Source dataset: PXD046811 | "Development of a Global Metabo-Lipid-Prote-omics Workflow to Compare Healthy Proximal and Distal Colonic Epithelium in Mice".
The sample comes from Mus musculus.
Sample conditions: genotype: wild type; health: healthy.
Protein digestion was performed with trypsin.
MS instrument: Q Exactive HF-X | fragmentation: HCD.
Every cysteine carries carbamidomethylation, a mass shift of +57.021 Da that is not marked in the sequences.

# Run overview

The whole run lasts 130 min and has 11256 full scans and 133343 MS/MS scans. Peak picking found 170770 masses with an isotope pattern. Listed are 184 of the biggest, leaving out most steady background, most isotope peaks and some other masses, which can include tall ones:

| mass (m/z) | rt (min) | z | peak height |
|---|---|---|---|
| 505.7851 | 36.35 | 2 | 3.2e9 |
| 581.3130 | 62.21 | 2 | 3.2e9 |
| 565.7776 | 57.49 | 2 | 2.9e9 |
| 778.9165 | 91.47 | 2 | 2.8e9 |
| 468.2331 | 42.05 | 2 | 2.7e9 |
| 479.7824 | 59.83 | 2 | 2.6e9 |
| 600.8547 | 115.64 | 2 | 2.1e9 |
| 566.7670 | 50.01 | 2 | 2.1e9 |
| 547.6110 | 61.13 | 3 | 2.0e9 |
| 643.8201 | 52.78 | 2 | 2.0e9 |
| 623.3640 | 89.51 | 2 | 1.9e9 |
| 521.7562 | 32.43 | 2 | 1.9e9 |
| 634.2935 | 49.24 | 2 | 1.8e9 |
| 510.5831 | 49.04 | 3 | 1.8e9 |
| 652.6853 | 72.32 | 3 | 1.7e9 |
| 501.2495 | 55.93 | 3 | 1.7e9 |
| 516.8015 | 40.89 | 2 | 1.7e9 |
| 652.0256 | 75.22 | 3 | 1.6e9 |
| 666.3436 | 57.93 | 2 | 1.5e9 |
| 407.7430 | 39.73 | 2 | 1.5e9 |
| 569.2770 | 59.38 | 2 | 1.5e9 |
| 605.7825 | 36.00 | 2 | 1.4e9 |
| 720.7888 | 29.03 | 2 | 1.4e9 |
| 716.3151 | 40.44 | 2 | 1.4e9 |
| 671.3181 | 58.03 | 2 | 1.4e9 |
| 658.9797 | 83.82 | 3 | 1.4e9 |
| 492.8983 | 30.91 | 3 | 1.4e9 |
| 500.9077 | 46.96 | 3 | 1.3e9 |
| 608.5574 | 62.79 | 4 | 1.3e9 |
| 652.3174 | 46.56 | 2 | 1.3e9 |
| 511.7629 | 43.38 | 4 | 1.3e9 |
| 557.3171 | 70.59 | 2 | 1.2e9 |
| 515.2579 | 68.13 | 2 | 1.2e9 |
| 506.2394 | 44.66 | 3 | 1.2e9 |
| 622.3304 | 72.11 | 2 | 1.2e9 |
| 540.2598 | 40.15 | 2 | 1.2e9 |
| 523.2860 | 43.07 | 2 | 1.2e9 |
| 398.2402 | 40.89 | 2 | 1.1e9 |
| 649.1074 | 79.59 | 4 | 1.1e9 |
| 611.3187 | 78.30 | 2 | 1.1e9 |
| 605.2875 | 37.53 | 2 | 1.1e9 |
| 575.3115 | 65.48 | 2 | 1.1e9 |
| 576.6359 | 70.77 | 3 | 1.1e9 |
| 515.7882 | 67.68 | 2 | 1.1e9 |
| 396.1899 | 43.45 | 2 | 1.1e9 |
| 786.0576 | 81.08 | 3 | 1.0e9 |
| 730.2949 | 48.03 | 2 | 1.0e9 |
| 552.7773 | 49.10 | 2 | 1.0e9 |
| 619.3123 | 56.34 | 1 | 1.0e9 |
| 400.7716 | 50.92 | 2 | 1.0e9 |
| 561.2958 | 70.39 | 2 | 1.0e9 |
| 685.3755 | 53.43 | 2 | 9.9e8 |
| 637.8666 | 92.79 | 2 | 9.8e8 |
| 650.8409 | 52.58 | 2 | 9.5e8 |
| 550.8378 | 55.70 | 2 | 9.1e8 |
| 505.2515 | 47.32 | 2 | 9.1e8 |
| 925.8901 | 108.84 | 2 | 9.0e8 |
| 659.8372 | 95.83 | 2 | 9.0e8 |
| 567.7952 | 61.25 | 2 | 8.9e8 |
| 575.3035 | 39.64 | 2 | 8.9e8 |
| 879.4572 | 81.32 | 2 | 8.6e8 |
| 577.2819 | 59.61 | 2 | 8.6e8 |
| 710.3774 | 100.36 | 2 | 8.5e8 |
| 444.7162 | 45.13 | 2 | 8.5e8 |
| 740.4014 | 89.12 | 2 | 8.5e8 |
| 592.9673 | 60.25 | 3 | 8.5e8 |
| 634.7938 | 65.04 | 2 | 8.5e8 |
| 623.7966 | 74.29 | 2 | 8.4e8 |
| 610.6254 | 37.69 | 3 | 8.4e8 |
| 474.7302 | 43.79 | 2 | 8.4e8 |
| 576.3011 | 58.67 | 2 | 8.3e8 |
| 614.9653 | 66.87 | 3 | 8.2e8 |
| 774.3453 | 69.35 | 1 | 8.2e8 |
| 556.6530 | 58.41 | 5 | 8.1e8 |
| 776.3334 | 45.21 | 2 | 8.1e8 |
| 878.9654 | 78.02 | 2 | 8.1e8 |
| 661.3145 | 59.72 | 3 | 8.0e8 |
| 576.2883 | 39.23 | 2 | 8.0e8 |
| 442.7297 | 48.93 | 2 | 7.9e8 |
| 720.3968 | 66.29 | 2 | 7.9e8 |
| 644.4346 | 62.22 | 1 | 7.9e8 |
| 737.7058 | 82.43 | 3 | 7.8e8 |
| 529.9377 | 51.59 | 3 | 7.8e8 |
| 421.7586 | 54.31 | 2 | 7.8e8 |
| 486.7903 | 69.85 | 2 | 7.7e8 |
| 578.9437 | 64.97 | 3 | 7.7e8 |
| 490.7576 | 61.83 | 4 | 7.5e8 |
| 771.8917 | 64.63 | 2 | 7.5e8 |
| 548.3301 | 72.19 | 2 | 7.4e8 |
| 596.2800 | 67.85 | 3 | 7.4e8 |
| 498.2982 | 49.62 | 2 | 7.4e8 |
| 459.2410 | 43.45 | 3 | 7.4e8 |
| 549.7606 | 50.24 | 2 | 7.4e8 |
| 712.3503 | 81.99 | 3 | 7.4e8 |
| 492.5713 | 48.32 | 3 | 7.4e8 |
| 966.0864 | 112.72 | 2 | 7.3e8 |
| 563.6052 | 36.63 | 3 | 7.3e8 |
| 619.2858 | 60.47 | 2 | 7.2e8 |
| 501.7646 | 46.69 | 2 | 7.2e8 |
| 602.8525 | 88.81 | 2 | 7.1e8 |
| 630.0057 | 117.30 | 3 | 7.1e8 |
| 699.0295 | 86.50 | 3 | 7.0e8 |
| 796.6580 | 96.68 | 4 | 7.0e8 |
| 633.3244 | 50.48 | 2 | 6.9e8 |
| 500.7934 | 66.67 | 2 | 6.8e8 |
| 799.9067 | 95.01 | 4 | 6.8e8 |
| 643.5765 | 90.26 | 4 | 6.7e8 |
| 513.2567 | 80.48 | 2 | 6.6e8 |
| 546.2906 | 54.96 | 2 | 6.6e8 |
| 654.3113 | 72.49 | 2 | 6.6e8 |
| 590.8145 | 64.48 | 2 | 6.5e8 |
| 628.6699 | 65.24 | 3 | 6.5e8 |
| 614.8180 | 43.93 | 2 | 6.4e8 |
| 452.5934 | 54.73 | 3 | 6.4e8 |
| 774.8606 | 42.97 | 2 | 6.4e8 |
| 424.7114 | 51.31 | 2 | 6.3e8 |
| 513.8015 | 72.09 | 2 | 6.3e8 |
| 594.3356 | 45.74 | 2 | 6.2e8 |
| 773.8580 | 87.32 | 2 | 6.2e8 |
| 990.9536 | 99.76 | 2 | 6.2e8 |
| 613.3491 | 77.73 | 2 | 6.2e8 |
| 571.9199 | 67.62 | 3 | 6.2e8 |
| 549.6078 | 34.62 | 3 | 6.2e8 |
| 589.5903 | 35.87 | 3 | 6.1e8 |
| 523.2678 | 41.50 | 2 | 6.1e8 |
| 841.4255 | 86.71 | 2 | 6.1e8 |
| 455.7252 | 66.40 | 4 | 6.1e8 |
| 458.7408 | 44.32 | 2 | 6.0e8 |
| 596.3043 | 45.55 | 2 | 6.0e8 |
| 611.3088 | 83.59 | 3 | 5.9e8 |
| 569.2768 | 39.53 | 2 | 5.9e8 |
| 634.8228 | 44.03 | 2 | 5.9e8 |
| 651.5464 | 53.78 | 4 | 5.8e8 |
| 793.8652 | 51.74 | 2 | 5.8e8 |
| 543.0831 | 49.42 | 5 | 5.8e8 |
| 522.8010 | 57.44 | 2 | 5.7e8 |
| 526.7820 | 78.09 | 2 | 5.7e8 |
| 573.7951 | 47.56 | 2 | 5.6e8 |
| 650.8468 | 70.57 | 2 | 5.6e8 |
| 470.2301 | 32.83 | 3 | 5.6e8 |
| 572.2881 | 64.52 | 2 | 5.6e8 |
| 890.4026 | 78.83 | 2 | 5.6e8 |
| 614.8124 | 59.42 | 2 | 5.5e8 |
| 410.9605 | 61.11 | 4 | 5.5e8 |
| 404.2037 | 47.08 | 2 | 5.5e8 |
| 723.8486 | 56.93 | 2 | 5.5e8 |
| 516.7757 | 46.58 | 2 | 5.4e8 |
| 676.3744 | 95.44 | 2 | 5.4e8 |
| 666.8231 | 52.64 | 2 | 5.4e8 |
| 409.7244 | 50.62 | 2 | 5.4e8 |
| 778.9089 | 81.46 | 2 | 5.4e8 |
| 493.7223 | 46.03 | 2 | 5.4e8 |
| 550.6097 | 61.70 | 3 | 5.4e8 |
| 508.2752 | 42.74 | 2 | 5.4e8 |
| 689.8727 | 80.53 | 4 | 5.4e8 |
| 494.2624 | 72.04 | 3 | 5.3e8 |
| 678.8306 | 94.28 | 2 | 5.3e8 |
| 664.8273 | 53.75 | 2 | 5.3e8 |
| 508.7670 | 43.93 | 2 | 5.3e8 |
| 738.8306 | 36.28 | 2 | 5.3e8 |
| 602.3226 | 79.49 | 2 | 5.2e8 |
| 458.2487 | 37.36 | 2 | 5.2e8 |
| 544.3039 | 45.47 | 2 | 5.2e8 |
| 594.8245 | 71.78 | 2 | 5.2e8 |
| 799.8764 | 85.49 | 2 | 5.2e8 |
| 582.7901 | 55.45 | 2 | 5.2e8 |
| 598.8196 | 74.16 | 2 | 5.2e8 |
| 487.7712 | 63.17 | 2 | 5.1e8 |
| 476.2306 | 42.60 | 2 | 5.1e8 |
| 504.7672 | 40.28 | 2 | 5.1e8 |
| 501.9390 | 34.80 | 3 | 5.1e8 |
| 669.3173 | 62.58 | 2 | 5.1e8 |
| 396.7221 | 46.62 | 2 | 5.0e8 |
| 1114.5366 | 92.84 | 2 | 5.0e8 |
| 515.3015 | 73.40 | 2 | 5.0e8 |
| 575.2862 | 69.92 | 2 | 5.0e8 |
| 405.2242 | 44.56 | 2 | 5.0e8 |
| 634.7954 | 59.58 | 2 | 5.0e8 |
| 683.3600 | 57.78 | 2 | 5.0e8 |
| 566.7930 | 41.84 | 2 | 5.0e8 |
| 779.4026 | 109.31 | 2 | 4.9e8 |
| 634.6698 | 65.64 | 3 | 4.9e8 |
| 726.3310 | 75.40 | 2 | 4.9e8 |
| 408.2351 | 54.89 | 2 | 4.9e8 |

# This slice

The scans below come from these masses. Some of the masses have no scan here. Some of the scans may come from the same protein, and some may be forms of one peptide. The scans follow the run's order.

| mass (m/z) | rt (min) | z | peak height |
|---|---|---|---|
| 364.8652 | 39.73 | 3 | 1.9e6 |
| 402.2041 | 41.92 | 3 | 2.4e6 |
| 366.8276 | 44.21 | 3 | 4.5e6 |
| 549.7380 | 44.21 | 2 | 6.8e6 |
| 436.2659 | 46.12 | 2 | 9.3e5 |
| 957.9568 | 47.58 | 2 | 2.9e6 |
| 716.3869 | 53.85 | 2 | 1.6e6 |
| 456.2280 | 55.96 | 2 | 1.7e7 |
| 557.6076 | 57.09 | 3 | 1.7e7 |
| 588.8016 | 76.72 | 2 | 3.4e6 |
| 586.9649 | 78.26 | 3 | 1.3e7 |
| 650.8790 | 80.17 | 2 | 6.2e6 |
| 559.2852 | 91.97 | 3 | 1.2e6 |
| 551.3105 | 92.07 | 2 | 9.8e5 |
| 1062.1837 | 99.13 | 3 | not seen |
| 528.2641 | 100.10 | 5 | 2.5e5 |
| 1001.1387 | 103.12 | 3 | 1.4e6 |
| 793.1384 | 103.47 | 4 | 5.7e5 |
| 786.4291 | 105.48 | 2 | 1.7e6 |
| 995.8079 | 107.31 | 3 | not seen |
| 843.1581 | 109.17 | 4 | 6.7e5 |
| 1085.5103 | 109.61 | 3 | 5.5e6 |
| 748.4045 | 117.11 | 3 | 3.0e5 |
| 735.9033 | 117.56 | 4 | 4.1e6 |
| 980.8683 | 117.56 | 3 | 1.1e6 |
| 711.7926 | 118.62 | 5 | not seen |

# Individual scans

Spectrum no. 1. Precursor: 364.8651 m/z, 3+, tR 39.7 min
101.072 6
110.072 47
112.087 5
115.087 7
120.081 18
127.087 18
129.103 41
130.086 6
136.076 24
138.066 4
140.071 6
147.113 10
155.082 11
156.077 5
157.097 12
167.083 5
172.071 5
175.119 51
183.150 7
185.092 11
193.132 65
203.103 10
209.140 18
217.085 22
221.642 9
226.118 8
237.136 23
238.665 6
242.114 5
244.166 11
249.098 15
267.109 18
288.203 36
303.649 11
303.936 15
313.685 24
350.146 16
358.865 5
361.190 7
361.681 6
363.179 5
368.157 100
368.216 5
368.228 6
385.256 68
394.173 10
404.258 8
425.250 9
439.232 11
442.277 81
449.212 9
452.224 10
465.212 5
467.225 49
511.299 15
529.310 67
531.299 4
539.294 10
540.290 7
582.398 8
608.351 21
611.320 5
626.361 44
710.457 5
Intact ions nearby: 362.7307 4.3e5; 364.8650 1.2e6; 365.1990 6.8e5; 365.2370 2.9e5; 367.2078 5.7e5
What each peak is:
- 110.072: imm. H
- 112.087: imm. R-NH3
- 127.087: internal-GP-CO
- 155.082: internal-GP
- 157.097: internal-PS-CO
- 167.083: internal-PS-H2O
- 175.119: y1
- 185.092: internal-PS
- 193.132: y3^2+
- 203.103: a2
- 209.140: internal-HV-CO
- 221.642: y4^2+
- 237.136: internal-HV
- 242.114: internal-PSG
- 249.098: internal-EH-H2O
- 267.109: internal-EH
- 288.203: y2
- 313.685: y6^2+
- 350.146: b3-H2O
- 358.865: parent-H2O^3+
- 368.157: b3
- 368.228: y3-NH3
- 385.256: y3
- 425.250: y4-NH3
- 439.232: a4
- 442.277: y4
- 449.212: b4-H2O
- 467.225: b4
- 511.299: y5-H2O
- 529.310: y5
- 608.351: y6-H2O
- 626.361: y6
Proposed peptide: TEHVPSGPLR
Reliability: very strong, 99%
From: Protein PRRC2C (Prrc2c, Q3TLH4)

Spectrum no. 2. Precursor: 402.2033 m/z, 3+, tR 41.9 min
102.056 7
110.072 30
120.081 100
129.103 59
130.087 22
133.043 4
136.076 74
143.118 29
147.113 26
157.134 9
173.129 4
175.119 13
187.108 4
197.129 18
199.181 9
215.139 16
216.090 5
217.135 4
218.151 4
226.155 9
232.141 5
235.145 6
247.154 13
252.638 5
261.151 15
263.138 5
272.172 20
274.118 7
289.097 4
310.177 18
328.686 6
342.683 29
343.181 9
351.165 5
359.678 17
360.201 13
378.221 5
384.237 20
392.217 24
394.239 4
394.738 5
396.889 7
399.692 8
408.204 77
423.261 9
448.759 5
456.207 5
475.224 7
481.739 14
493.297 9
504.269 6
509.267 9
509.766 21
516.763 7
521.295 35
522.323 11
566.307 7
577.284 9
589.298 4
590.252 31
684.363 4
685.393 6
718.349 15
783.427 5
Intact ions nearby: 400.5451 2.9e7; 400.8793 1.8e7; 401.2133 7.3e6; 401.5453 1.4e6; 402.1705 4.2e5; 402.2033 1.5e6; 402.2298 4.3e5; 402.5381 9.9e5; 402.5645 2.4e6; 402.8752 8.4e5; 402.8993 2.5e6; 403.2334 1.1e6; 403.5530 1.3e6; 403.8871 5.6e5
What each peak is:
- 102.056: a1
- 120.081: imm. F
- 175.119: y1
- 215.139: a2
- 232.141: y2
- 351.165: y6-NH3^2+
- 359.678: y6^2+
- 360.201: y3
- 399.692: y7-NH3^2+
- 408.204: y7^2+
- 456.207: internal-PKDD
- 475.224: y4
- 481.739: y8^2+
- 590.252: y5
- 718.349: y6
Proposed peptide: ELFPKDDQGR
Reliability: very strong, 99%
From: Aldose reductase-related protein 2 (Akr1b8, P45377)
Probably co-isolated: RLNHYVLYK, charge 3, m/z 402.56; its peaks: y1 147.113, y2 310.177, b3 384.237, y3 423.261, b4 521.295, b5 684.363, y5 685.393, b6 783.427

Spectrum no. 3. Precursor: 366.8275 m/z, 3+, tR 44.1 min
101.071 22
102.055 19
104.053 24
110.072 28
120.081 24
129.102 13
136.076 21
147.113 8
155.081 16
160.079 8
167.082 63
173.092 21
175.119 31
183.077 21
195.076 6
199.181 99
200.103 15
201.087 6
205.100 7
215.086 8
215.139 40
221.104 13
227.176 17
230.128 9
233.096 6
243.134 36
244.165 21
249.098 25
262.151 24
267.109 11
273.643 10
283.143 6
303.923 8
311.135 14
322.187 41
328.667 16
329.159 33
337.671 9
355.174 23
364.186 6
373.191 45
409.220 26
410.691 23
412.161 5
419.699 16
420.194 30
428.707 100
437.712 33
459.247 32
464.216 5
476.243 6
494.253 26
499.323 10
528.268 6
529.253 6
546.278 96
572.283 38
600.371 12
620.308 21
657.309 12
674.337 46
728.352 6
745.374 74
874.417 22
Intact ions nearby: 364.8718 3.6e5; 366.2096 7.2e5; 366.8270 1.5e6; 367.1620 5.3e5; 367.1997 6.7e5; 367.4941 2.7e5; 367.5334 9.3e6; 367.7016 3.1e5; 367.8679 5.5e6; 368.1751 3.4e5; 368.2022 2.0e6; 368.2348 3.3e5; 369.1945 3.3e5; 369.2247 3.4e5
What each peak is:
- 102.055: a1
- 104.053: imm. M
- 110.072: imm. H
- 120.081: imm. F
- 136.076: imm. Y
- 175.119: y1
- 233.096: a2
- 262.151: y2
- 355.174: y5^2+
- 409.220: y3
- 410.691: y6-H2O^2+
- 419.699: y6^2+
- 572.283: y4
Proposed peptide: EMEHYFSR
Reliability: very strong, 99%
From: Phosphoacetylglucosamine mutase (Pgm3, Q9CYR6)

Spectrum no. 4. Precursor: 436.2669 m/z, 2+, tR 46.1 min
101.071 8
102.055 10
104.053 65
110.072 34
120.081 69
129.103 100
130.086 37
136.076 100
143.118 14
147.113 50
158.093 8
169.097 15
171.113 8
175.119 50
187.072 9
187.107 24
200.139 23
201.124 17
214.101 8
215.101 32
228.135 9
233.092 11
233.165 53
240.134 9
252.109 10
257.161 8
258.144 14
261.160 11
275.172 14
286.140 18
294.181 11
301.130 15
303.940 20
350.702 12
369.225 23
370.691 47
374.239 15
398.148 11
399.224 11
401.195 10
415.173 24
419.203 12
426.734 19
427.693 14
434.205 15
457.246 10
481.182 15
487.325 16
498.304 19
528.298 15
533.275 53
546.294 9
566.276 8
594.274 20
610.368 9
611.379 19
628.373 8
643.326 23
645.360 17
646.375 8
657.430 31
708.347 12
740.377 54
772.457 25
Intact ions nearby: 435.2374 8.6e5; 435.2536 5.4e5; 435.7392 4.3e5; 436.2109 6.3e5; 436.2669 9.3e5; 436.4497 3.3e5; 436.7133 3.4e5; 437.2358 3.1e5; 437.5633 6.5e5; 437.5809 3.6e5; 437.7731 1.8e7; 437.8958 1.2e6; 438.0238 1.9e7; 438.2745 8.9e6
What each peak is:
- 101.071: imm. Q
- 129.103: y1-H2O
- 130.086: y1-NH3
- 147.113: y1
- 187.107: a2
- 215.101: b2
- 257.161: y2-H2O
- 258.144: a3
- 275.172: y2
- 286.140: b3
- 374.239: y3
- 487.325: y4
- 657.430: y6
- 772.457: y7
Proposed peptide: VDAVLVQK
Reliability: very strong, 99%
From: Ankyrin repeat domain-containing protein SOWAHB (Sowahb, Q8BZW2)

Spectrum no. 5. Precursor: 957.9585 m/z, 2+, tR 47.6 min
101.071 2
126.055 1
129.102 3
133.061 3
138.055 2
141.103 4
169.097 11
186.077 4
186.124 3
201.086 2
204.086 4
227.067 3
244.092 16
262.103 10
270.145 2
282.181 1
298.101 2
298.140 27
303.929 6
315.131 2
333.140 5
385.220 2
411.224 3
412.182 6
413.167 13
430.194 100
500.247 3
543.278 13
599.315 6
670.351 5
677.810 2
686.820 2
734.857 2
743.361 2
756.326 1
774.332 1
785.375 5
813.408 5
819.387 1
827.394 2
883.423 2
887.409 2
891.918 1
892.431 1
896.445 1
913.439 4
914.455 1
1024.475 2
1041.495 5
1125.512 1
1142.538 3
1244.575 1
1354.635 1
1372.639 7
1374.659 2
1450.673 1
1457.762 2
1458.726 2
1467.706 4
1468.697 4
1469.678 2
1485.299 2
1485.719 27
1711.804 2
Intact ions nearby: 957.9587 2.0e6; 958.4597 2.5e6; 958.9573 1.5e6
What each peak is:
- 101.071: imm. Q
- 133.061: y1
- 169.097: b2-NH3
- 186.124: b2
- 201.086: internal-AE
- 244.092: y2-H2O
- 262.103: y2
- 282.181: internal-LPA
- 298.140: internal-PAE
- 315.131: y3-H2O
- 333.140: y3
- 385.220: b4
- 411.224: internal-ELPA
- 412.182: y4-H2O
- 413.167: y4-NH3
- 430.194: y4
- 500.247: b5
- 543.278: y5
- 599.315: b6
- 670.351: b7
- 677.810: b13-H2O^2+
- 686.820: b13^2+
- 743.361: b14^2+
- 785.375: b8
- 883.423: b17-NH3^2+
- 913.439: b9
- 1024.475: b10-NH3
- 1041.495: b10
- 1125.512: b11-NH3
- 1142.538: b11
- 1354.635: b13-H2O
- 1372.639: b13
- 1467.706: b14-H2O
- 1468.697: b14-NH3
- 1485.719: b14
Proposed peptide: GKQADVADQQTTELPAEN
Reliability: very strong, 99%
From: Non-histone chromosomal protein HMG-14 (Hmgn1, P18608)

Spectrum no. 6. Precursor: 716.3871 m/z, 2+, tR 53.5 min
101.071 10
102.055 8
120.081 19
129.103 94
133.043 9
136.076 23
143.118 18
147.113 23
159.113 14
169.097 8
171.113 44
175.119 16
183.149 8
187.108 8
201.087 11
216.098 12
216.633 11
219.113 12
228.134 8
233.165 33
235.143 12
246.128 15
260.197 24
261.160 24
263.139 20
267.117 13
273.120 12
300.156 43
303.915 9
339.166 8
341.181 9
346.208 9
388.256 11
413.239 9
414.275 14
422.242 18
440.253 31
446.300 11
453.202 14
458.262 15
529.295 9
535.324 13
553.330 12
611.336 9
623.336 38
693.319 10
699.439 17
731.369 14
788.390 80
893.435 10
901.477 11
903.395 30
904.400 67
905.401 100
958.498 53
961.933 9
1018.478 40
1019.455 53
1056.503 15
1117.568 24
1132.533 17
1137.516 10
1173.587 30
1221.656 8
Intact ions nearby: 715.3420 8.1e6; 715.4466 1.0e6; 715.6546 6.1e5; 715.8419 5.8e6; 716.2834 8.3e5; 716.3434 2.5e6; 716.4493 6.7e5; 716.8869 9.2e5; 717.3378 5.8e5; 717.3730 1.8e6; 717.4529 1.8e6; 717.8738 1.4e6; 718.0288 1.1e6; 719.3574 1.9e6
What each peak is:
- 129.103: y1-H2O
- 133.043: imm. C(cam)
- 147.113: y1
- 159.113: a2
- 169.097: b2-H2O
- 187.108: b2
- 260.197: y2
- 388.256: y4
- 414.275: b4
- 529.295: b5
- 623.336: y12^2+
- 1117.568: y11
Proposed peptide: SVKVDCANGIGALK
Reliability: very strong, 99%
From: Phosphoacetylglucosamine mutase (Pgm3, Q9CYR6)
Probably co-isolated: LFSQGIGGEQAQAK, charge 2, m/z 717.37; its peaks: b2 261.160, y3 346.208, y7 731.369, y8 788.390, y9 901.477, y10 958.498, y12 1173.587

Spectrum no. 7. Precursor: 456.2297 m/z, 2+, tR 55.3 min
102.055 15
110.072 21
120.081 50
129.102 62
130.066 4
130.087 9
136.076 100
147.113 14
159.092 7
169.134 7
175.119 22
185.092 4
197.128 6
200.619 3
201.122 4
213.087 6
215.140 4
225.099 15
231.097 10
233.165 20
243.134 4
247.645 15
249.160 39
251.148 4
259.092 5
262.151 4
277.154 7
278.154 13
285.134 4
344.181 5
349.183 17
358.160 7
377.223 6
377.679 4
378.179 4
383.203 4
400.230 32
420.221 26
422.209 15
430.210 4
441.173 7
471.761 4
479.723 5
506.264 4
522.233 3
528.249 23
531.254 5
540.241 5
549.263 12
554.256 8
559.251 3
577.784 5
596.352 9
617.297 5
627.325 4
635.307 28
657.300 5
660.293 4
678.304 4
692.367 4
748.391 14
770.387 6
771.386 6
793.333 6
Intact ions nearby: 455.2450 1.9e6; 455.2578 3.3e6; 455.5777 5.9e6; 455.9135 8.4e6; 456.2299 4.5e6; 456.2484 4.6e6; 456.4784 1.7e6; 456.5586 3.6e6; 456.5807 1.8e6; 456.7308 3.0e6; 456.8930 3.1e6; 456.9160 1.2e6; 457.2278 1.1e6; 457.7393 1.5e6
What each peak is:
- 102.055: imm. E
- 129.102: y1-H2O
- 130.087: y1-NH3
- 136.076: imm. Y
- 147.113: y1
- 249.160: a2
- 277.154: b2
- 278.154: y2
- 358.160: internal-EEV
- 377.223: y3
- 506.264: y4
- 617.297: y5-H2O
- 635.307: y5
- 748.391: y6
Proposed peptide: YLEEVMK
Reliability: very strong, 99%
From: Phosphoacetylglucosamine mutase (Pgm3, Q9CYR6)
Probably co-isolated: YLHENLPVPQR, charge 3, m/z 455.91; its peaks: y1 175.119, y3 400.230, y5 596.352, b5 657.300, b6 770.387

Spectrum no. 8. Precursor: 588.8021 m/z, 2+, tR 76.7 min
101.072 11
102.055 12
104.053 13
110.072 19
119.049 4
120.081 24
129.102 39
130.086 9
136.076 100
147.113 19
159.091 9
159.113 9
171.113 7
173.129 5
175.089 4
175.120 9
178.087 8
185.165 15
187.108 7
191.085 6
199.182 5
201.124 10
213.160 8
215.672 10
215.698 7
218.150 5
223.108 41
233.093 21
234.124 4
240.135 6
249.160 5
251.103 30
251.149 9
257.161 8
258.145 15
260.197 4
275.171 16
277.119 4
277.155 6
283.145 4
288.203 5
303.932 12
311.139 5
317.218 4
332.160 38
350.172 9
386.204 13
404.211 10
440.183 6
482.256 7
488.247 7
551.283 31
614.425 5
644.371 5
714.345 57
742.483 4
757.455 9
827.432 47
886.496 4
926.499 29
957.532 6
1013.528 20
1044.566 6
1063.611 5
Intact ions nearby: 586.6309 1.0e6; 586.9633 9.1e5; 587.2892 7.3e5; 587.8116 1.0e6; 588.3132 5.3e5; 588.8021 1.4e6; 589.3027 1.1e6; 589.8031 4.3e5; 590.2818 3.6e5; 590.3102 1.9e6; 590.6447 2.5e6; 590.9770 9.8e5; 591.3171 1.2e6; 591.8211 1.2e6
What each peak is:
- 101.072: imm. Q
- 102.055: imm. E
- 120.081: imm. F
- 129.102: y1-H2O
- 130.086: y1-NH3
- 136.076: imm. Y
- 147.113: y1
- 159.113: internal-SV-CO
- 185.165: internal-VL-CO
- 187.108: internal-SV
- 213.160: internal-VL
- 223.108: a2
- 233.093: b2-H2O
- 249.160: internal-LY-CO
- 251.103: b2
- 257.161: y2-H2O
- 258.145: y2-NH3
- 275.171: y2
- 277.119: internal-FE
- 277.155: internal-LY
- 283.145: internal-YF-CO
- 311.139: internal-YF
- 332.160: b3-H2O
- 350.172: b3
- 386.204: y3-H2O
- 404.211: y3
- 440.183: internal-YFE
- 551.283: y4
- 714.345: y5
- 827.432: y6
- 926.499: y7
- 1013.528: y8
Proposed peptide: YSVLYFEQK
Reliability: very strong, 99%
From: Lysosomal Pro-X carboxypeptidase (Prcp, Q7TMR0)
Probably co-isolated: IGTYQLAIVAK, charge 2, m/z 588.85; its peaks: b2 171.113, y2 218.150, y3 317.218, y6 614.425, y7 742.483, y10 1063.611

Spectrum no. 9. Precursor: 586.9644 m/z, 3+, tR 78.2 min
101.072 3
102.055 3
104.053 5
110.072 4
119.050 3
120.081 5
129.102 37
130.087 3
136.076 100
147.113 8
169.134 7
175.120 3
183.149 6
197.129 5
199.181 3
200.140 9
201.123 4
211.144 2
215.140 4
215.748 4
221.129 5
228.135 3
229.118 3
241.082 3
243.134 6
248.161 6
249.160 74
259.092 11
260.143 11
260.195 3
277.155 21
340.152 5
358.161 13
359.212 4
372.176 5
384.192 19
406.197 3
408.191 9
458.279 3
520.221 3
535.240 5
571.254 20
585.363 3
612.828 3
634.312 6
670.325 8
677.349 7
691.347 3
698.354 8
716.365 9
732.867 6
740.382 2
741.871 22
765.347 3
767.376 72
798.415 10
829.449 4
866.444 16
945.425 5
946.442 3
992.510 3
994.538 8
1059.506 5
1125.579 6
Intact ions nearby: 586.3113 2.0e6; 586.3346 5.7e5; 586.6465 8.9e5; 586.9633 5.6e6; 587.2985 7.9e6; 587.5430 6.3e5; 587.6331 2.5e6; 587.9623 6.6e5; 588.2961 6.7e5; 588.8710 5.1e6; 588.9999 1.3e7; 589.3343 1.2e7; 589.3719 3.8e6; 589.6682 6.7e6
Compared with scan 7, the neutral mass is about 847.43 Da heavier. Shared peaks include scan 7's b2 and y1. Shifted by that mass: that scan's y2 to 1125.579 (y9 here).
What each peak is:
- 102.055: imm. E
- 104.053: imm. M
- 129.102: y1-H2O
- 130.087: y1-NH3
- 136.076: imm. Y
- 147.113: y1
- 169.134: internal-VP-CO
- 197.129: internal-VP
- 201.123: internal-EV-CO
- 215.140: internal-LE-CO
- 229.118: internal-EV
- 241.082: internal-EE-H2O
- 243.134: internal-LE
- 248.161: y2
- 249.160: a2
- 259.092: internal-EE
- 260.143: internal-MK
- 277.155: b2
- 340.152: internal-EEV-H2O
- 358.161: internal-EEV
- 359.212: internal-VMK
- 372.176: internal-LEE
- 384.192: y6^2+
- 406.197: b3
- 408.191: y3
- 458.279: internal-VMKV
- 520.221: internal-PVYC
- 535.240: b4
- 571.254: y4
- 612.828: y10^2+
- 634.312: b5
- 670.325: y5
- 677.349: y11^2+
- 732.867: y12-H2O^2+
- 741.871: y12^2+
- 765.347: b6
- 767.376: y6
- 798.415: y13^2+
- 866.444: y7
- 992.510: b8
- 994.538: y8
- 1125.579: y9
Proposed peptide: YLEEVMKVPVYCTK
Reliability: very strong, 99%
From: Phosphoacetylglucosamine mutase (Pgm3, Q9CYR6)

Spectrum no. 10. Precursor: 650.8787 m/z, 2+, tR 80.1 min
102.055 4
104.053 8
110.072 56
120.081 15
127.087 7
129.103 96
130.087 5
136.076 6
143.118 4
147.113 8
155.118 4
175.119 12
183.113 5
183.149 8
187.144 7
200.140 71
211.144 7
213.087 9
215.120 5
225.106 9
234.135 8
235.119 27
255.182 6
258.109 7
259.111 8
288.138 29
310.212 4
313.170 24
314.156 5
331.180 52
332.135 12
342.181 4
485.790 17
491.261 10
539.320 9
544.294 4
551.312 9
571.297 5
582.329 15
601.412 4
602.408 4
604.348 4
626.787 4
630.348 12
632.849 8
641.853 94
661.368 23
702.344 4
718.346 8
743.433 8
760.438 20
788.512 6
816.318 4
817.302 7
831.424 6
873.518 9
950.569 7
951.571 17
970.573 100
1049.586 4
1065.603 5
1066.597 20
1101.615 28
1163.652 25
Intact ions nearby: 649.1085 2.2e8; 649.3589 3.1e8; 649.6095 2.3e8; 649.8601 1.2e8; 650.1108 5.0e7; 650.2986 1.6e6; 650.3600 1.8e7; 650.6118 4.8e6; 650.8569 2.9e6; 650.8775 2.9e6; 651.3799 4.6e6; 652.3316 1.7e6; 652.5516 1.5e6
What each peak is:
- 104.053: imm. M
- 129.103: y1-H2O
- 130.087: y1-NH3
- 147.113: y1
- 183.113: b2-NH3
- 200.140: b2
- 310.212: internal-PLV
- 313.170: b3-H2O
- 314.156: b3-NH3
- 331.180: b3
- 485.790: y9^2+
- 491.261: y4
- 551.312: y10^2+
- 604.348: y5
- 661.368: y6
- 760.438: y7
- 873.518: y8
- 970.573: y9
- 1101.615: y10
Proposed peptide: AKMPLVGLGTWK
Reliability: weak, 50%
Next best: AKMPIVGLGTWK [weak, 50%]
From: Aldose reductase-related protein 2 (Akr1b8, P45377) (or a close relative)

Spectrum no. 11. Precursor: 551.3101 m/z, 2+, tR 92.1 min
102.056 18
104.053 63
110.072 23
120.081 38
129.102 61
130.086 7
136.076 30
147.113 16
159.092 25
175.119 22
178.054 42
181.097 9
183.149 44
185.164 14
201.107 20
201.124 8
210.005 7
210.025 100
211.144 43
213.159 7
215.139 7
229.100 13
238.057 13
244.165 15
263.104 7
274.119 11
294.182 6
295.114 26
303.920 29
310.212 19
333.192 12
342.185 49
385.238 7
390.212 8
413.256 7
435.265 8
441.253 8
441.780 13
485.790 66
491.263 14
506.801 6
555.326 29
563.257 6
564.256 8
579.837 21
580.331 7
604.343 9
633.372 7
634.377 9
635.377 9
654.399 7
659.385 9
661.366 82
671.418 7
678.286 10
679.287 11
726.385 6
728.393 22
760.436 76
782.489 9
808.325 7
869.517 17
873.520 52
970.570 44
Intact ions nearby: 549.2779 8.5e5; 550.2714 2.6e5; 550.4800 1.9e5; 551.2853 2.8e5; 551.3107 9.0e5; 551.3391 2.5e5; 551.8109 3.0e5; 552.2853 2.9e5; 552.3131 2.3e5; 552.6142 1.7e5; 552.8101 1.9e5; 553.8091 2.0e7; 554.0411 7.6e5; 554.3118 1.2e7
What each peak is:
- 104.053: imm. M
- 129.102: y1-H2O
- 130.086: y1-NH3
- 147.113: y1
- 159.092: imm. W
- 201.107: a2
- 229.100: b2
- 310.212: internal-PLV
- 333.192: y2
- 342.185: b3
- 413.256: a4
- 441.253: b4
- 485.790: y9^2+
- 491.263: y4
- 604.343: y5
- 661.366: y6
- 760.436: y7
- 873.520: y8
- 970.570: y9
Proposed peptide: MPLVGLGTWK
Reliability: weak, 50%
Next best: MPIVGLGTWK [weak, 50%]
From: Aldose reductase-related protein 2 (Akr1b8, P45377) (or a close relative)

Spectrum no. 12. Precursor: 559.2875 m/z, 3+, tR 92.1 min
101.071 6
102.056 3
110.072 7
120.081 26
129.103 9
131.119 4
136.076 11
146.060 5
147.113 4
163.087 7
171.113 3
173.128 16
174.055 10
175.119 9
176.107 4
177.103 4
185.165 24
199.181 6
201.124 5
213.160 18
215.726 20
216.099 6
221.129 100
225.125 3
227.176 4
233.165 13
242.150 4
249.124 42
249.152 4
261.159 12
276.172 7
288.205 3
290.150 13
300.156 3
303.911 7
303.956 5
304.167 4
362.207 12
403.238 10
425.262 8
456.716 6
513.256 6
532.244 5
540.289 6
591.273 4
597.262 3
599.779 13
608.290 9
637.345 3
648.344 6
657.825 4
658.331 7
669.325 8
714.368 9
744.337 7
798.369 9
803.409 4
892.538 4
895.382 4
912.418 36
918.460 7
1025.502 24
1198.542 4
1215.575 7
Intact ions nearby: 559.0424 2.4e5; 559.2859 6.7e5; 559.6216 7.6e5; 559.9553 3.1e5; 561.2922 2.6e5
What each peak is:
- 102.056: imm. E
- 110.072: imm. H
- 120.081: imm. F
- 175.119: y1
- 185.165: internal-LV-CO
- 213.160: internal-LV
- 221.129: a2
- 233.165: internal-FL-CO
- 249.124: b2
- 261.159: internal-FL
- 276.172: internal-W[Trp->Kynurenin]I-CO
- 288.205: y2
- 290.150: internal-VW[Trp->Kynurenin]
- 304.167: internal-W[Trp->Kynurenin]I
- 362.207: b3
- 425.262: y3
- 456.716: y7^2+
- 513.256: y8^2+
- 540.289: y4
- 599.779: y9-NH3^2+
- 608.290: y9^2+
- 657.825: y10^2+
- 658.331: y10^2+ iso1
- 669.325: y5
- 714.368: y11^2+
- 798.369: y6
- 895.382: y7-NH3
- 912.418: y7
- 1025.502: y8
- 1198.542: y9-NH3
- 1215.575: y9
Proposed peptide: TFLVW[Trp->Kynurenin]INEEDHLR
Reliability: strong, 90%
From: Creatine kinase B-type (Ckb, Q04447)

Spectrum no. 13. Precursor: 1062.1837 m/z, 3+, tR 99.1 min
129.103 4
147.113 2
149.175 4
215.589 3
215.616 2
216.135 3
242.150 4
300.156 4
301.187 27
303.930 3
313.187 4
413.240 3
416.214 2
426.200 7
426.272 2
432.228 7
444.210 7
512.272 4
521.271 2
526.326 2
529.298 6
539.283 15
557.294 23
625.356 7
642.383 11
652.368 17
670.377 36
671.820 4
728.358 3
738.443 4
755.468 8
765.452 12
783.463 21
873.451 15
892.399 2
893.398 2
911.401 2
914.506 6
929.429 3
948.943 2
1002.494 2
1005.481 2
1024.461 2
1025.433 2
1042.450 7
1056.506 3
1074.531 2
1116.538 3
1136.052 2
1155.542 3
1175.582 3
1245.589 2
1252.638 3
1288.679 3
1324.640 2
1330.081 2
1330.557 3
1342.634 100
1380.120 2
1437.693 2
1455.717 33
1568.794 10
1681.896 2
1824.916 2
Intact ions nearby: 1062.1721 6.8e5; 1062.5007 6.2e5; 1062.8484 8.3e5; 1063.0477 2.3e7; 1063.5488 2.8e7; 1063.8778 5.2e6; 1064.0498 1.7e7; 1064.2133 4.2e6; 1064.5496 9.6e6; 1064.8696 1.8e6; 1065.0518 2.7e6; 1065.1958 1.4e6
What each peak is:
- 216.135: b2
- 892.399: b14^2+
- 914.506: y9
- 948.943: b15^2+
- 1005.481: b16^2+
- 1056.506: parent-NH3^3+
- 1074.531: y10
- 1175.582: y11
- 1288.679: y12
Proposed peptide: SKNYEFM[Oxidation]WNPHLGYILTCPSNLGTGLR
Reliability: weak, 60%
Next best: something unlisted [weak, 40%]
From: Creatine kinase B-type (Ckb, Q04447), if the peptide is right
Probably co-isolated: SGLGELILPENEPGSSIMPGK, charge 2, m/z 1063.05; its peaks: y1 147.113, y3 301.187, y4 432.228, b5 444.210, b6 557.294, b7 670.377, b8 783.463, y9 873.451, y10 1002.494, y11 1116.538, b12 1252.638, y13 1342.634, y14 1455.717, y15 1568.794, b18 1824.916

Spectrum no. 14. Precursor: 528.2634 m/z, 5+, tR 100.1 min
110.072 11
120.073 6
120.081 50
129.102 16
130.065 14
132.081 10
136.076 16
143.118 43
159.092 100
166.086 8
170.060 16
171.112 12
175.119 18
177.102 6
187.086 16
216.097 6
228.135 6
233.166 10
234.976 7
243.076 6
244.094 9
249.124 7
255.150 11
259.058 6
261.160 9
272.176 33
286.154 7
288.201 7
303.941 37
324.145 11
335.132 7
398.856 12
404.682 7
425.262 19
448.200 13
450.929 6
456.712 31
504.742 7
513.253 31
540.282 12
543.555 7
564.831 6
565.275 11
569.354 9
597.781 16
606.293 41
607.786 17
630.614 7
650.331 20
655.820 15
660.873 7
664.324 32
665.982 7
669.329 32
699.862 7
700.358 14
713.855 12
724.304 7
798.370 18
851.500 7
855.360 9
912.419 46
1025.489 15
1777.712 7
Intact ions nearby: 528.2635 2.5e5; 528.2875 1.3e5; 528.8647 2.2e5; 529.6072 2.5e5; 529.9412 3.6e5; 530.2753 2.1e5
Against scan 12, this peptide measures about 961.44 Da heavier. Recurring here: scan 12's y3, y4, y5, y6, y7, y7^2+, y8 and y8^2+.
What each peak is:
- 110.072: imm. H
- 120.081: imm. F
- 143.118: a2
- 159.092: imm. W
- 171.112: b2
- 175.119: y1
- 216.097: internal-NE-CO
- 228.135: internal-IN
- 233.166: internal-FL-CO
- 244.094: internal-NE
- 249.124: internal-TF
- 261.160: internal-FL
- 286.154: internal-VW
- 288.201: y2
- 324.145: internal-WH
- 425.262: y3
- 448.200: y7-NH3^2+
- 456.712: y7^2+
- 504.742: y8-NH3^2+
- 513.253: y8^2+
- 540.282: y4
- 597.781: y9-NH3^2+
- 606.293: y9^2+
- 607.786: b10^2+
- 655.820: y10^2+
- 664.324: b11^2+
- 669.329: y5
- 713.855: b12^2+
- 724.304: b6
- 798.370: y6
- 912.419: y7
- 1025.489: y8
Proposed peptide: GIWHN[Deamidated]DNKTFLVWINEEDHLR
Reliability: strong, 90%
From: Creatine kinase B-type (Ckb, Q04447)

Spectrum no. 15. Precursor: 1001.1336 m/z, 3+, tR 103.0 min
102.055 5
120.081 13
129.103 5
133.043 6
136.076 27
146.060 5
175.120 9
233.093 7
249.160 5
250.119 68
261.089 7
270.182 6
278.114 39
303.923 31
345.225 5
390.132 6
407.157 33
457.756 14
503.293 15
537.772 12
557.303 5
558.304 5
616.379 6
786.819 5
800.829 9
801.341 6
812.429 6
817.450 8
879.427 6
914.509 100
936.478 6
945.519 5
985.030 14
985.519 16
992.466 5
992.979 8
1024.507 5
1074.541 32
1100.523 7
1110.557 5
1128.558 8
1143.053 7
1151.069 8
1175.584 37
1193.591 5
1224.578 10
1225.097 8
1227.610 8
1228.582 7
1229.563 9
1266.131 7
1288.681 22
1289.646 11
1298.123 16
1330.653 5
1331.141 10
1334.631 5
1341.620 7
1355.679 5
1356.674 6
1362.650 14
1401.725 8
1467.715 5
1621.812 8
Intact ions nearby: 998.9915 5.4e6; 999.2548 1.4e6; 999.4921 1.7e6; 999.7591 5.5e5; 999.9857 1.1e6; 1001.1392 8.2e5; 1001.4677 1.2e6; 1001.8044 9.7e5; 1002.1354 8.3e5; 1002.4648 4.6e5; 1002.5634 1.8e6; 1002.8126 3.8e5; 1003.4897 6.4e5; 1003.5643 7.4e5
What each peak is:
- 102.055: imm. E
- 120.081: imm. F
- 133.043: imm. C(cam)
- 136.076: imm. Y
- 175.120: y1
- 250.119: a2
- 261.089: b2-NH3
- 278.114: b2
- 345.225: y3
- 390.132: b3-NH3
- 407.157: b3
- 457.756: y9^2+
- 503.293: y5
- 537.772: y10^2+
- 616.379: y6
- 800.829: b12^2+
- 817.450: y8
- 914.509: y9
- 936.478: y17^2+
- 985.030: y18^2+
- 1074.541: y10
- 1151.069: y20^2+
- 1175.584: y11
- 1224.578: y21^2+
- 1266.131: y22-CH4SO^2+
- 1288.681: y12
- 1298.123: y22^2+
- 1330.653: y23-CH4SO^2+
- 1362.650: y23^2+
- 1401.725: y13
- 1621.812: y15
Proposed peptide: NYEFM[Oxidation]W[Dioxidation]NPHLGYILTCPSNLGTGLR
Reliability: strong, 85%
Next best: something unlisted [very weak, 15%]
From: Creatine kinase B-type (Ckb, Q04447)

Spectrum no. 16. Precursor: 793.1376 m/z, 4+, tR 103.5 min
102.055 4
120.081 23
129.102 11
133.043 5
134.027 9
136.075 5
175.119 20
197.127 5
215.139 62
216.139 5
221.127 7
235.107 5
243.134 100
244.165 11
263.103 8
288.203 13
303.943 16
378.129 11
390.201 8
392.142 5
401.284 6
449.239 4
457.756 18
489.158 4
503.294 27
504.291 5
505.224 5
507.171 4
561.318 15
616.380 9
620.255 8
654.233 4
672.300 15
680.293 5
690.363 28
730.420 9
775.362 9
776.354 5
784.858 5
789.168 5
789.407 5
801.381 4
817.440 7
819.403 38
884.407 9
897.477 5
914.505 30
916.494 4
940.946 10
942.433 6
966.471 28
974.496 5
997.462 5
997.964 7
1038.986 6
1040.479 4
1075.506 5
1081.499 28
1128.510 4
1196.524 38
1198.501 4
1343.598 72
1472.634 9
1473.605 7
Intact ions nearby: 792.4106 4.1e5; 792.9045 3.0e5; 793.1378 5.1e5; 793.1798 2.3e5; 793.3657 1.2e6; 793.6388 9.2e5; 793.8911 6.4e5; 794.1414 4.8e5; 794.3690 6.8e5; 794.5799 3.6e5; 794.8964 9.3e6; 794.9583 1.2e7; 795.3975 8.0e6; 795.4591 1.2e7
What each peak is:
- 102.055: imm. E
- 120.081: imm. F
- 133.043: imm. C(cam)
- 136.075: imm. Y
- 175.119: y1
- 288.203: y2
- 449.239: y9-NH3^2+
- 457.756: y9^2+
- 503.294: y5
- 616.380: y6
- 730.420: y7
- 884.407: b14^2+
- 897.477: y9-NH3
- 914.505: y9
- 940.946: b15^2+
Proposed peptide: SKNYEFMWNPHLGYILTCPSNLGTGLR as its M+1 isotope
Reliability: very weak, 35%
Next best: SKNYEFMWN[Deamidated]PHLGYILTCPSNLGTGLR [very weak, 20%]; SKN[Deamidated]YEFMWNPHLGYILTCPSNLGTGLR [very weak, 15%]; something unlisted [very weak, 30%]
From: Creatine kinase B-type (Ckb, Q04447), if the peptide is right

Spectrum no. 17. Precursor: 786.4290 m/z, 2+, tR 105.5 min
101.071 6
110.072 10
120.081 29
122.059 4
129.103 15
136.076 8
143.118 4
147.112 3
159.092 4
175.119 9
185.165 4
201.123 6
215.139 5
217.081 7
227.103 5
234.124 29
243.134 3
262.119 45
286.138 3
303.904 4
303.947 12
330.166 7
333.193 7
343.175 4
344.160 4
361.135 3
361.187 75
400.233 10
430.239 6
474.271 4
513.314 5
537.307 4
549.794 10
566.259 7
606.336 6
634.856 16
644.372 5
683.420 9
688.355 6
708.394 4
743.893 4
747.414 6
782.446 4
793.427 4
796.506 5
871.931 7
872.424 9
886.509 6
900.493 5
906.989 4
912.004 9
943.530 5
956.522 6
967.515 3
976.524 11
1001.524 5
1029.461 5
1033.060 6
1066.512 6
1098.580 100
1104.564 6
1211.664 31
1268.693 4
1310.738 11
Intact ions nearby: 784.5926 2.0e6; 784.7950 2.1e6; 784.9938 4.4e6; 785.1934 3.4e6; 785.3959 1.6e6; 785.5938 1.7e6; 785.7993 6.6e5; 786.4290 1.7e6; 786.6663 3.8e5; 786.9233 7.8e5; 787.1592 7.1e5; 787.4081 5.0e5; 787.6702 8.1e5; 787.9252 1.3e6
What each peak is:
- 101.071: imm. Q
- 120.081: imm. F
- 175.119: y1
- 215.139: internal-EI-CO
- 234.124: a2
- 243.134: internal-EI
- 262.119: b2
- 333.193: a3
- 343.175: b3-H2O
- 344.160: b3-NH3
- 361.187: b3
- 474.271: b4
- 549.794: y9^2+
- 606.336: y10^2+
- 644.372: y5
- 886.509: y7
- 1001.524: y8
- 1098.580: y9
- 1211.664: y10
- 1310.738: y11
Proposed peptide: NFVLPDEIIQEVR
Reliability: very strong, 99%
From: MRG/MORF4L-binding protein (Mrgbp, Q9DAT2)

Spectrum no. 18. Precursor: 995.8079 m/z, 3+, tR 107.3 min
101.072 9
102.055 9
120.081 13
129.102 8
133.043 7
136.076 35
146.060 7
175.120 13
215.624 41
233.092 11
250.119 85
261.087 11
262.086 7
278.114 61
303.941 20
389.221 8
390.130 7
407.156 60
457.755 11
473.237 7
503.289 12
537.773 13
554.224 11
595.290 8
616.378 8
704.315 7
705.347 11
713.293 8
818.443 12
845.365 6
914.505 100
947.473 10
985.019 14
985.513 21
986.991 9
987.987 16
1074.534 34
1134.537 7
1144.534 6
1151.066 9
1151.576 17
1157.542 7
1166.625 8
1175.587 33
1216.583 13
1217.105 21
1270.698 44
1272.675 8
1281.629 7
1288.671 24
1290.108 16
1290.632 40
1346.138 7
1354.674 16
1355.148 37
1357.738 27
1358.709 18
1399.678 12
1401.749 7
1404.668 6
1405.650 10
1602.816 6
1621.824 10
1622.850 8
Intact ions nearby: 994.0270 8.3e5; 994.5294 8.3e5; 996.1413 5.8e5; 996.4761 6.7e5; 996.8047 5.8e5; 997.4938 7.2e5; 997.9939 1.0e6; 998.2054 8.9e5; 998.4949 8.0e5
Relative to scan 15, the neutral mass is about 15.98 Da lighter. Shared peaks include that scan's y10, y10^2+, y11, y12, y13, y15, y18^2+ and y20^2+. Shifted by that mass, divided by the ion's charge: that scan's y21^2+ to 1216.583, y22^2+ to 1290.108, y23^2+ to 1354.674.
What each peak is:
- 102.055: imm. E
- 120.081: imm. F
- 133.043: imm. C(cam)
- 136.076: imm. Y
- 175.120: y1
- 250.119: a2
- 261.087: b2-NH3
- 262.086: internal-TC
- 278.114: b2
- 390.130: b3-NH3
- 407.156: b3
- 457.755: y9^2+
- 503.289: y5
- 537.773: y10^2+
- 554.224: b4
- 616.378: y6
- 914.505: y9
- 985.019: y18^2+
- 985.513: y18^2+ iso1
- 1074.534: y10
- 1151.066: y20^2+
- 1151.576: y20^2+ iso1
- 1175.587: y11
- 1216.583: y21^2+
- 1281.629: y22-NH3^2+
- 1288.671: y12
- 1290.108: y22^2+
- 1346.138: y23-NH3^2+
- 1354.674: y23^2+
- 1401.749: y13
- 1621.824: y15
Proposed peptide: NYEFMW[Dioxidation]NPHLGYILTCPSNLGTGLR
Reliability: strong, 85%
Next best: something unlisted [very weak, 15%]
From: Creatine kinase B-type (Ckb, Q04447)

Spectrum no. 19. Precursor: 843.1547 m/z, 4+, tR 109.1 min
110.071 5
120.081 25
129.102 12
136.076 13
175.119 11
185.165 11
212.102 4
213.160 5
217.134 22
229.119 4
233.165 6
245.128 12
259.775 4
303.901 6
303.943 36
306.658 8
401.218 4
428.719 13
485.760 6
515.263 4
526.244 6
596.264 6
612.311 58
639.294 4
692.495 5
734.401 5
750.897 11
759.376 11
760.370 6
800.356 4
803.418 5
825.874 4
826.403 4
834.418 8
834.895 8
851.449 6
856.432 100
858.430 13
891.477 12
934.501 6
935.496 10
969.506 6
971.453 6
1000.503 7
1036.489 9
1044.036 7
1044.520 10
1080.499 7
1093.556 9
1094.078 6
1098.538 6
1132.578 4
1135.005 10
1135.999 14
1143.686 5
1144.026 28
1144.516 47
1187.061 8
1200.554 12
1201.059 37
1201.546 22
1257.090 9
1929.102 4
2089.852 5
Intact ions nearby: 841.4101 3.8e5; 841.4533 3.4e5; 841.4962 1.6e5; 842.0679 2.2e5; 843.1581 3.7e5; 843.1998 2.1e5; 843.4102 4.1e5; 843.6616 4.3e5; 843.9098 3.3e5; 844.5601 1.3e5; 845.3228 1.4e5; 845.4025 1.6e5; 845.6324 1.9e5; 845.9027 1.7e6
What each peak is:
- 110.071: imm. H
- 120.081: imm. F
- 136.076: imm. Y
- 175.119: y1
- 185.165: a2
- 212.102: internal-PN
- 213.160: b2
- 217.134: internal-PF-CO
- 245.128: internal-PF
- 306.658: y5^2+
- 401.218: y3
- 428.719: y7^2+
- 515.263: y4
- 612.311: y5
- 759.376: y6
- 851.449: b7
- 856.432: y7
- 969.506: y8
- 971.453: b16^2+
- 1135.005: b19-H2O^2+
- 1144.026: b19^2+
- 1200.554: b20^2+
- 1201.059: b20^2+ iso1
- 1257.090: b21^2+
Proposed peptide: VIWDHLSTMYDMQALHESEILPFPNPER as its M+1 isotope
Reliability: moderate, 75%
Next best: VIWDHLSTMYDMQ[Deamidated]ALHESEILPFPNPER [very weak, 10%]; something unlisted [very weak, 15%]
From: MRG/MORF4L-binding protein (Mrgbp, Q9DAT2)

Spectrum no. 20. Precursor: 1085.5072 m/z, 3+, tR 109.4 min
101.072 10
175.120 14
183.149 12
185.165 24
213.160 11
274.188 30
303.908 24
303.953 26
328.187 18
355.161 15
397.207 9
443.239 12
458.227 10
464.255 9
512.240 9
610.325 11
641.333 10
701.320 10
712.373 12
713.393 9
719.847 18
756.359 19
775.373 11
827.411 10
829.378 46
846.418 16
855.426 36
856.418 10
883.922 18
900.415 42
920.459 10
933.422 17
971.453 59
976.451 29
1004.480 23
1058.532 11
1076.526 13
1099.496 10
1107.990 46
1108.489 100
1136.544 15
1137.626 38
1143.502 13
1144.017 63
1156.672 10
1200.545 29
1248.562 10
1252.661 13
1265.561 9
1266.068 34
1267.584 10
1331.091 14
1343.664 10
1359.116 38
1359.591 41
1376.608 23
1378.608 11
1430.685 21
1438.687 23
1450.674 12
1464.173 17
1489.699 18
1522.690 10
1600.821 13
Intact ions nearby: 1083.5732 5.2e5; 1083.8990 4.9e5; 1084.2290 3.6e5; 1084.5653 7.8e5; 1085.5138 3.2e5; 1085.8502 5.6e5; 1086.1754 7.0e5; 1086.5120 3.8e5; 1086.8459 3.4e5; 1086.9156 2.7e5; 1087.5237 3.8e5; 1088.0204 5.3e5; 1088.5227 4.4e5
What each peak is: none
Proposed peptide: unassigned

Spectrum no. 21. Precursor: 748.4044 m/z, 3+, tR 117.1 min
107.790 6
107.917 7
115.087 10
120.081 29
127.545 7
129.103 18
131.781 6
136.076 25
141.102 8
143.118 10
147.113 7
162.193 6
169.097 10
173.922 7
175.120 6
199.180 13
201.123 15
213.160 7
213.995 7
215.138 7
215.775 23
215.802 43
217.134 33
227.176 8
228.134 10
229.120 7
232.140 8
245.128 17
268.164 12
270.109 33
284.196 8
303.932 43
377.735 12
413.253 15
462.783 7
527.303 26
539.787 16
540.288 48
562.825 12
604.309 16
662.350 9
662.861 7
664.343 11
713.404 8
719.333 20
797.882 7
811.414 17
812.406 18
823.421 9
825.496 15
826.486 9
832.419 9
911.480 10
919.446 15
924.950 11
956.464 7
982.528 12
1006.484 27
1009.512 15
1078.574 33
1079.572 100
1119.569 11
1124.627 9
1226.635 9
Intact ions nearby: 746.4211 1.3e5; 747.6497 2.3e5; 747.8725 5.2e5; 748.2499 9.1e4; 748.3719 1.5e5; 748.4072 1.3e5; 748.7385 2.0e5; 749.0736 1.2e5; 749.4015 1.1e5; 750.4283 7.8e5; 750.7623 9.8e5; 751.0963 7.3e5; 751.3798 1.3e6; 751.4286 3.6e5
What each peak is:
- 175.120: y1
- 232.140: y2
- 284.196: internal-LAV
- 377.735: b6^2+
- 413.253: b7^2+
- 462.783: b8^2+
- 527.303: b9^2+
- 562.825: b10^2+
- 604.309: y6
- 719.333: y7
- 825.496: b7
- 832.419: y8
- 919.446: y9
- 1006.484: y10
- 1119.569: y11
- 1124.627: b10
Proposed peptide: [Carbamyl]-RAIEKLAVEALSSLDGDLSGR
Reliability: moderate, 65%
Next best: RAIEK[Carbamyl]LAVEALSSLDGDLSGR [very weak, 5%]; something unlisted [very weak, 30%]
From: Creatine kinase B-type (Ckb, Q04447), if the peptide is right

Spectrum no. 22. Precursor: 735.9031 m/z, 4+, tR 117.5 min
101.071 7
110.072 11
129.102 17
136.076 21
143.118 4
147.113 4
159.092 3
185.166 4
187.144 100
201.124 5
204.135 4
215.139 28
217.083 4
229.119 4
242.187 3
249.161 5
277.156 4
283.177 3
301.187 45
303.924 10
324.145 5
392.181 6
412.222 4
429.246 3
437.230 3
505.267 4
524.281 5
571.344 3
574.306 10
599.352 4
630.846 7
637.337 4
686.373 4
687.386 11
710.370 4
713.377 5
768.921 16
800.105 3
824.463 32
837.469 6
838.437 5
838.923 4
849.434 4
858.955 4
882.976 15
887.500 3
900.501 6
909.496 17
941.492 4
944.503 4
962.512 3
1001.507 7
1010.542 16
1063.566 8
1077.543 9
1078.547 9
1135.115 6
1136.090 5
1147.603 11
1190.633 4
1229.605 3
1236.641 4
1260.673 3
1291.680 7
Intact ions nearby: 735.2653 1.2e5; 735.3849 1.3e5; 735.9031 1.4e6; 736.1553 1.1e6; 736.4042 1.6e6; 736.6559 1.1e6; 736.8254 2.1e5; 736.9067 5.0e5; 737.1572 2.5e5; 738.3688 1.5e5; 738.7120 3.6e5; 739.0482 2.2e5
What each peak is:
- 101.071: imm. Q
- 110.072: imm. H
- 129.102: y1-H2O
- 136.076: imm. Y
- 147.113: y1
- 159.092: imm. W
- 187.144: a2
- 201.124: internal-DL-CO
- 204.135: y2
- 215.139: b2
- 217.083: internal-TD
- 229.119: internal-DL
- 242.187: internal-LK
- 249.161: internal-YL-CO
- 277.156: internal-YL
- 283.177: y3-H2O
- 301.187: y3
- 324.145: internal-HW
- 392.181: internal-LDY
- 412.222: y4-NH3
- 429.246: y4
- 437.230: internal-IHW
- 505.267: internal-LDYL
- 524.281: internal-PQGLQ
- 574.306: y10^2+
- 599.352: y6
- 630.846: y11^2+
- 637.337: b11-H2O^2+
- 687.386: y12^2+
- 768.921: y13^2+
- 824.463: y8
- 837.469: y21^3+
- 882.976: y15^2+
- 900.501: b8
- 909.496: y23^3+
- 1010.542: y9
- 1063.566: b9
- 1135.115: y19^2+
- 1147.603: y10
- 1190.633: y20-NH3^2+
- 1260.673: y11
- 1291.680: b11
Proposed peptide: TLTDLKLDYLDLYLIHWPQGLQPGK
Reliability: very strong, 99%
From: Aldose reductase-related protein 2 (Akr1b8, P45377)

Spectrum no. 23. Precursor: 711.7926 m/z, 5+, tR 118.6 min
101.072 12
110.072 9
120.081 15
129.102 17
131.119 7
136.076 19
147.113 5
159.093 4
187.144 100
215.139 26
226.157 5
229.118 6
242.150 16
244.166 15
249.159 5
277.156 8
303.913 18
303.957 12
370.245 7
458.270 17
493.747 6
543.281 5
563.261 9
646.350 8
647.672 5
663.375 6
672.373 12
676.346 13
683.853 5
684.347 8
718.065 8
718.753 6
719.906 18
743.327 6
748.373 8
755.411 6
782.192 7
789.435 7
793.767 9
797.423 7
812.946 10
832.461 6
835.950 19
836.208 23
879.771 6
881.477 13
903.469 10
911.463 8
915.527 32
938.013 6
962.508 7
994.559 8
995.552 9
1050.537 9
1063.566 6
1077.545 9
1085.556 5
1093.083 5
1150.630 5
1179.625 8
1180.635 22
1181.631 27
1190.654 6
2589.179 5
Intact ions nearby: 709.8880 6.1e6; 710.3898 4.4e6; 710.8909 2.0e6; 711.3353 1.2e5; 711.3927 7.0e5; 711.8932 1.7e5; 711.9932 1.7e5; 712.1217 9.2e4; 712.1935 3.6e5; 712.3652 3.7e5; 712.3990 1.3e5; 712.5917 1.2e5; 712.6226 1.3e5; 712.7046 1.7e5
Compared with scan 22, this peptide measures about 614.34 Da heavier. The peaks in common include that scan's b2, b9 and y1. Shifted by that mass, divided by the ion's charge: scan 22's y3 to 915.527 (y8 here), y10^2+ to 881.477 (y15^2+ here), y11^2+ to 938.013 (y16^2+ here), y12^2+ to 994.559 (y17^2+ here).
What each peak is:
- 101.072: imm. Q
- 110.072: imm. H
- 120.081: imm. F
- 129.102: y1-H2O
- 136.076: imm. Y
- 147.113: y1
- 159.093: imm. W
- 187.144: a2
- 215.139: b2
- 226.157: y2-H2O
- 229.118: internal-DL
- 242.150: internal-LQ
- 244.166: y2
- 249.159: internal-YL-CO
- 277.156: internal-YL
- 458.270: y8^2+
- 646.350: b11^2+
- 663.375: y17^3+
- 672.373: internal-PGKELF
- 719.906: y13^2+
- 793.767: y20^3+
- 812.946: y14^2+
- 881.477: y15^2+
- 915.527: y8
- 938.013: y16^2+
- 994.559: y17^2+
- 1063.566: b9
- 1181.631: y20-NH3^2+
Proposed peptide: TLTDLKLDYLDLYLIHWPQGLQPGKELFPK
Reliability: strong, 90%
From: Aldose reductase-related protein 2 (Akr1b8, P45377)

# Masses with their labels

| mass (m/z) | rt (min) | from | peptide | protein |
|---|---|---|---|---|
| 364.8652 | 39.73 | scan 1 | TEHVPSGPLR | Prrc2c |
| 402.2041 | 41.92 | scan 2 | ELFPKDDQGR | Akr1b8 |
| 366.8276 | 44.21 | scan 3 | EMEHYFSR | Pgm3 |
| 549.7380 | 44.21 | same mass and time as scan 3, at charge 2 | EMEHYFSR | Pgm3 |
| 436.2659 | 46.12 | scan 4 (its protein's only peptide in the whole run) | VDAVLVQK | Sowahb (rests on one peptide) |
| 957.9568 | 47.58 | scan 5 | GKQADVADQQTTELPAEN | Hmgn1 |
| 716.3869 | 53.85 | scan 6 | SVKVDCANGIGALK | Pgm3 |
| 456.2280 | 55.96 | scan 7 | YLEEVMK | Pgm3 |
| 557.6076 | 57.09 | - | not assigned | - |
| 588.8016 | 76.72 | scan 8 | YSVLYFEQK | Prcp |
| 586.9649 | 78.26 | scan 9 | YLEEVMKVPVYCTK | Pgm3 |
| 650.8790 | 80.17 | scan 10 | AKMPLVGLGTWK (I or L uncertain) | Akr1b8 (or a close relative) |
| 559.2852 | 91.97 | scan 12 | TFLVW[Trp->Kynurenin]INEEDHLR | Ckb |
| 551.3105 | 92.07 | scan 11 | MPLVGLGTWK (I or L uncertain) | Akr1b8 (or a close relative) |
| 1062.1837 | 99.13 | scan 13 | SKNYEFM[Oxidation]WNPHLGYILTCPSNLGTGLR (uncertain) | Ckb, if the peptide is right |
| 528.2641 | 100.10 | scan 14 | GIWHN[Deamidated]DNKTFLVWINEEDHLR | Ckb |
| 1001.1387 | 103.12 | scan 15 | NYEFM[Oxidation]W[Dioxidation]NPHLGYILTCPSNLGTGLR | Ckb |
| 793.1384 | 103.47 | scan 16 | SKNYEFMWNPHLGYILTCPSNLGTGLR as its M+1 isotope (only a guess) | Ckb, if the peptide is right |
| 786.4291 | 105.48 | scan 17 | NFVLPDEIIQEVR | Mrgbp |
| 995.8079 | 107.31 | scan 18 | NYEFMW[Dioxidation]NPHLGYILTCPSNLGTGLR | Ckb |
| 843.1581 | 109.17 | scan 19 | VIWDHLSTMYDMQALHESEILPFPNPER as its M+1 isotope (uncertain) | Mrgbp |
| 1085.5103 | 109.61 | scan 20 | not assigned | - |
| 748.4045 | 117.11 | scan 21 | [Carbamyl]-RAIEKLAVEALSSLDGDLSGR (uncertain) | Ckb, if the peptide is right |
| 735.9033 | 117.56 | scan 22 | TLTDLKLDYLDLYLIHWPQGLQPGK | Akr1b8 |
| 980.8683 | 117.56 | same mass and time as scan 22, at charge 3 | TLTDLKLDYLDLYLIHWPQGLQPGK | Akr1b8 |
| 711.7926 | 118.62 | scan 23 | TLTDLKLDYLDLYLIHWPQGLQPGKELFPK | Akr1b8 |

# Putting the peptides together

- Scans 2, 10, 11, 22 and 23: 5 peptides of Aldose reductase-related protein 2 (Akr1b8, P45377). These scans cover residues 11-22 and 96-130 of its 316 residues. 2 of the peptides could also come from a close relative.
- Scans 3, 6, 7 and 9: 4 peptides of Phosphoacetylglucosamine mutase (Pgm3, Q9CYR6). These scans cover residues 207-220, 223-230 and 337-350 of its 542 residues.
- Scans 12, 14, 15 and 18: 3 peptides of Creatine kinase B-type (Ckb, Q04447). These scans cover residues 216-236 and 268-292 of its 381 residues. Scans 13, 16 and 21 may belong here too.
- Scans 17 and 19: 2 peptides of MRG/MORF4L-binding protein (Mrgbp, Q9DAT2). These scans cover residues 76-116 of its 204 residues.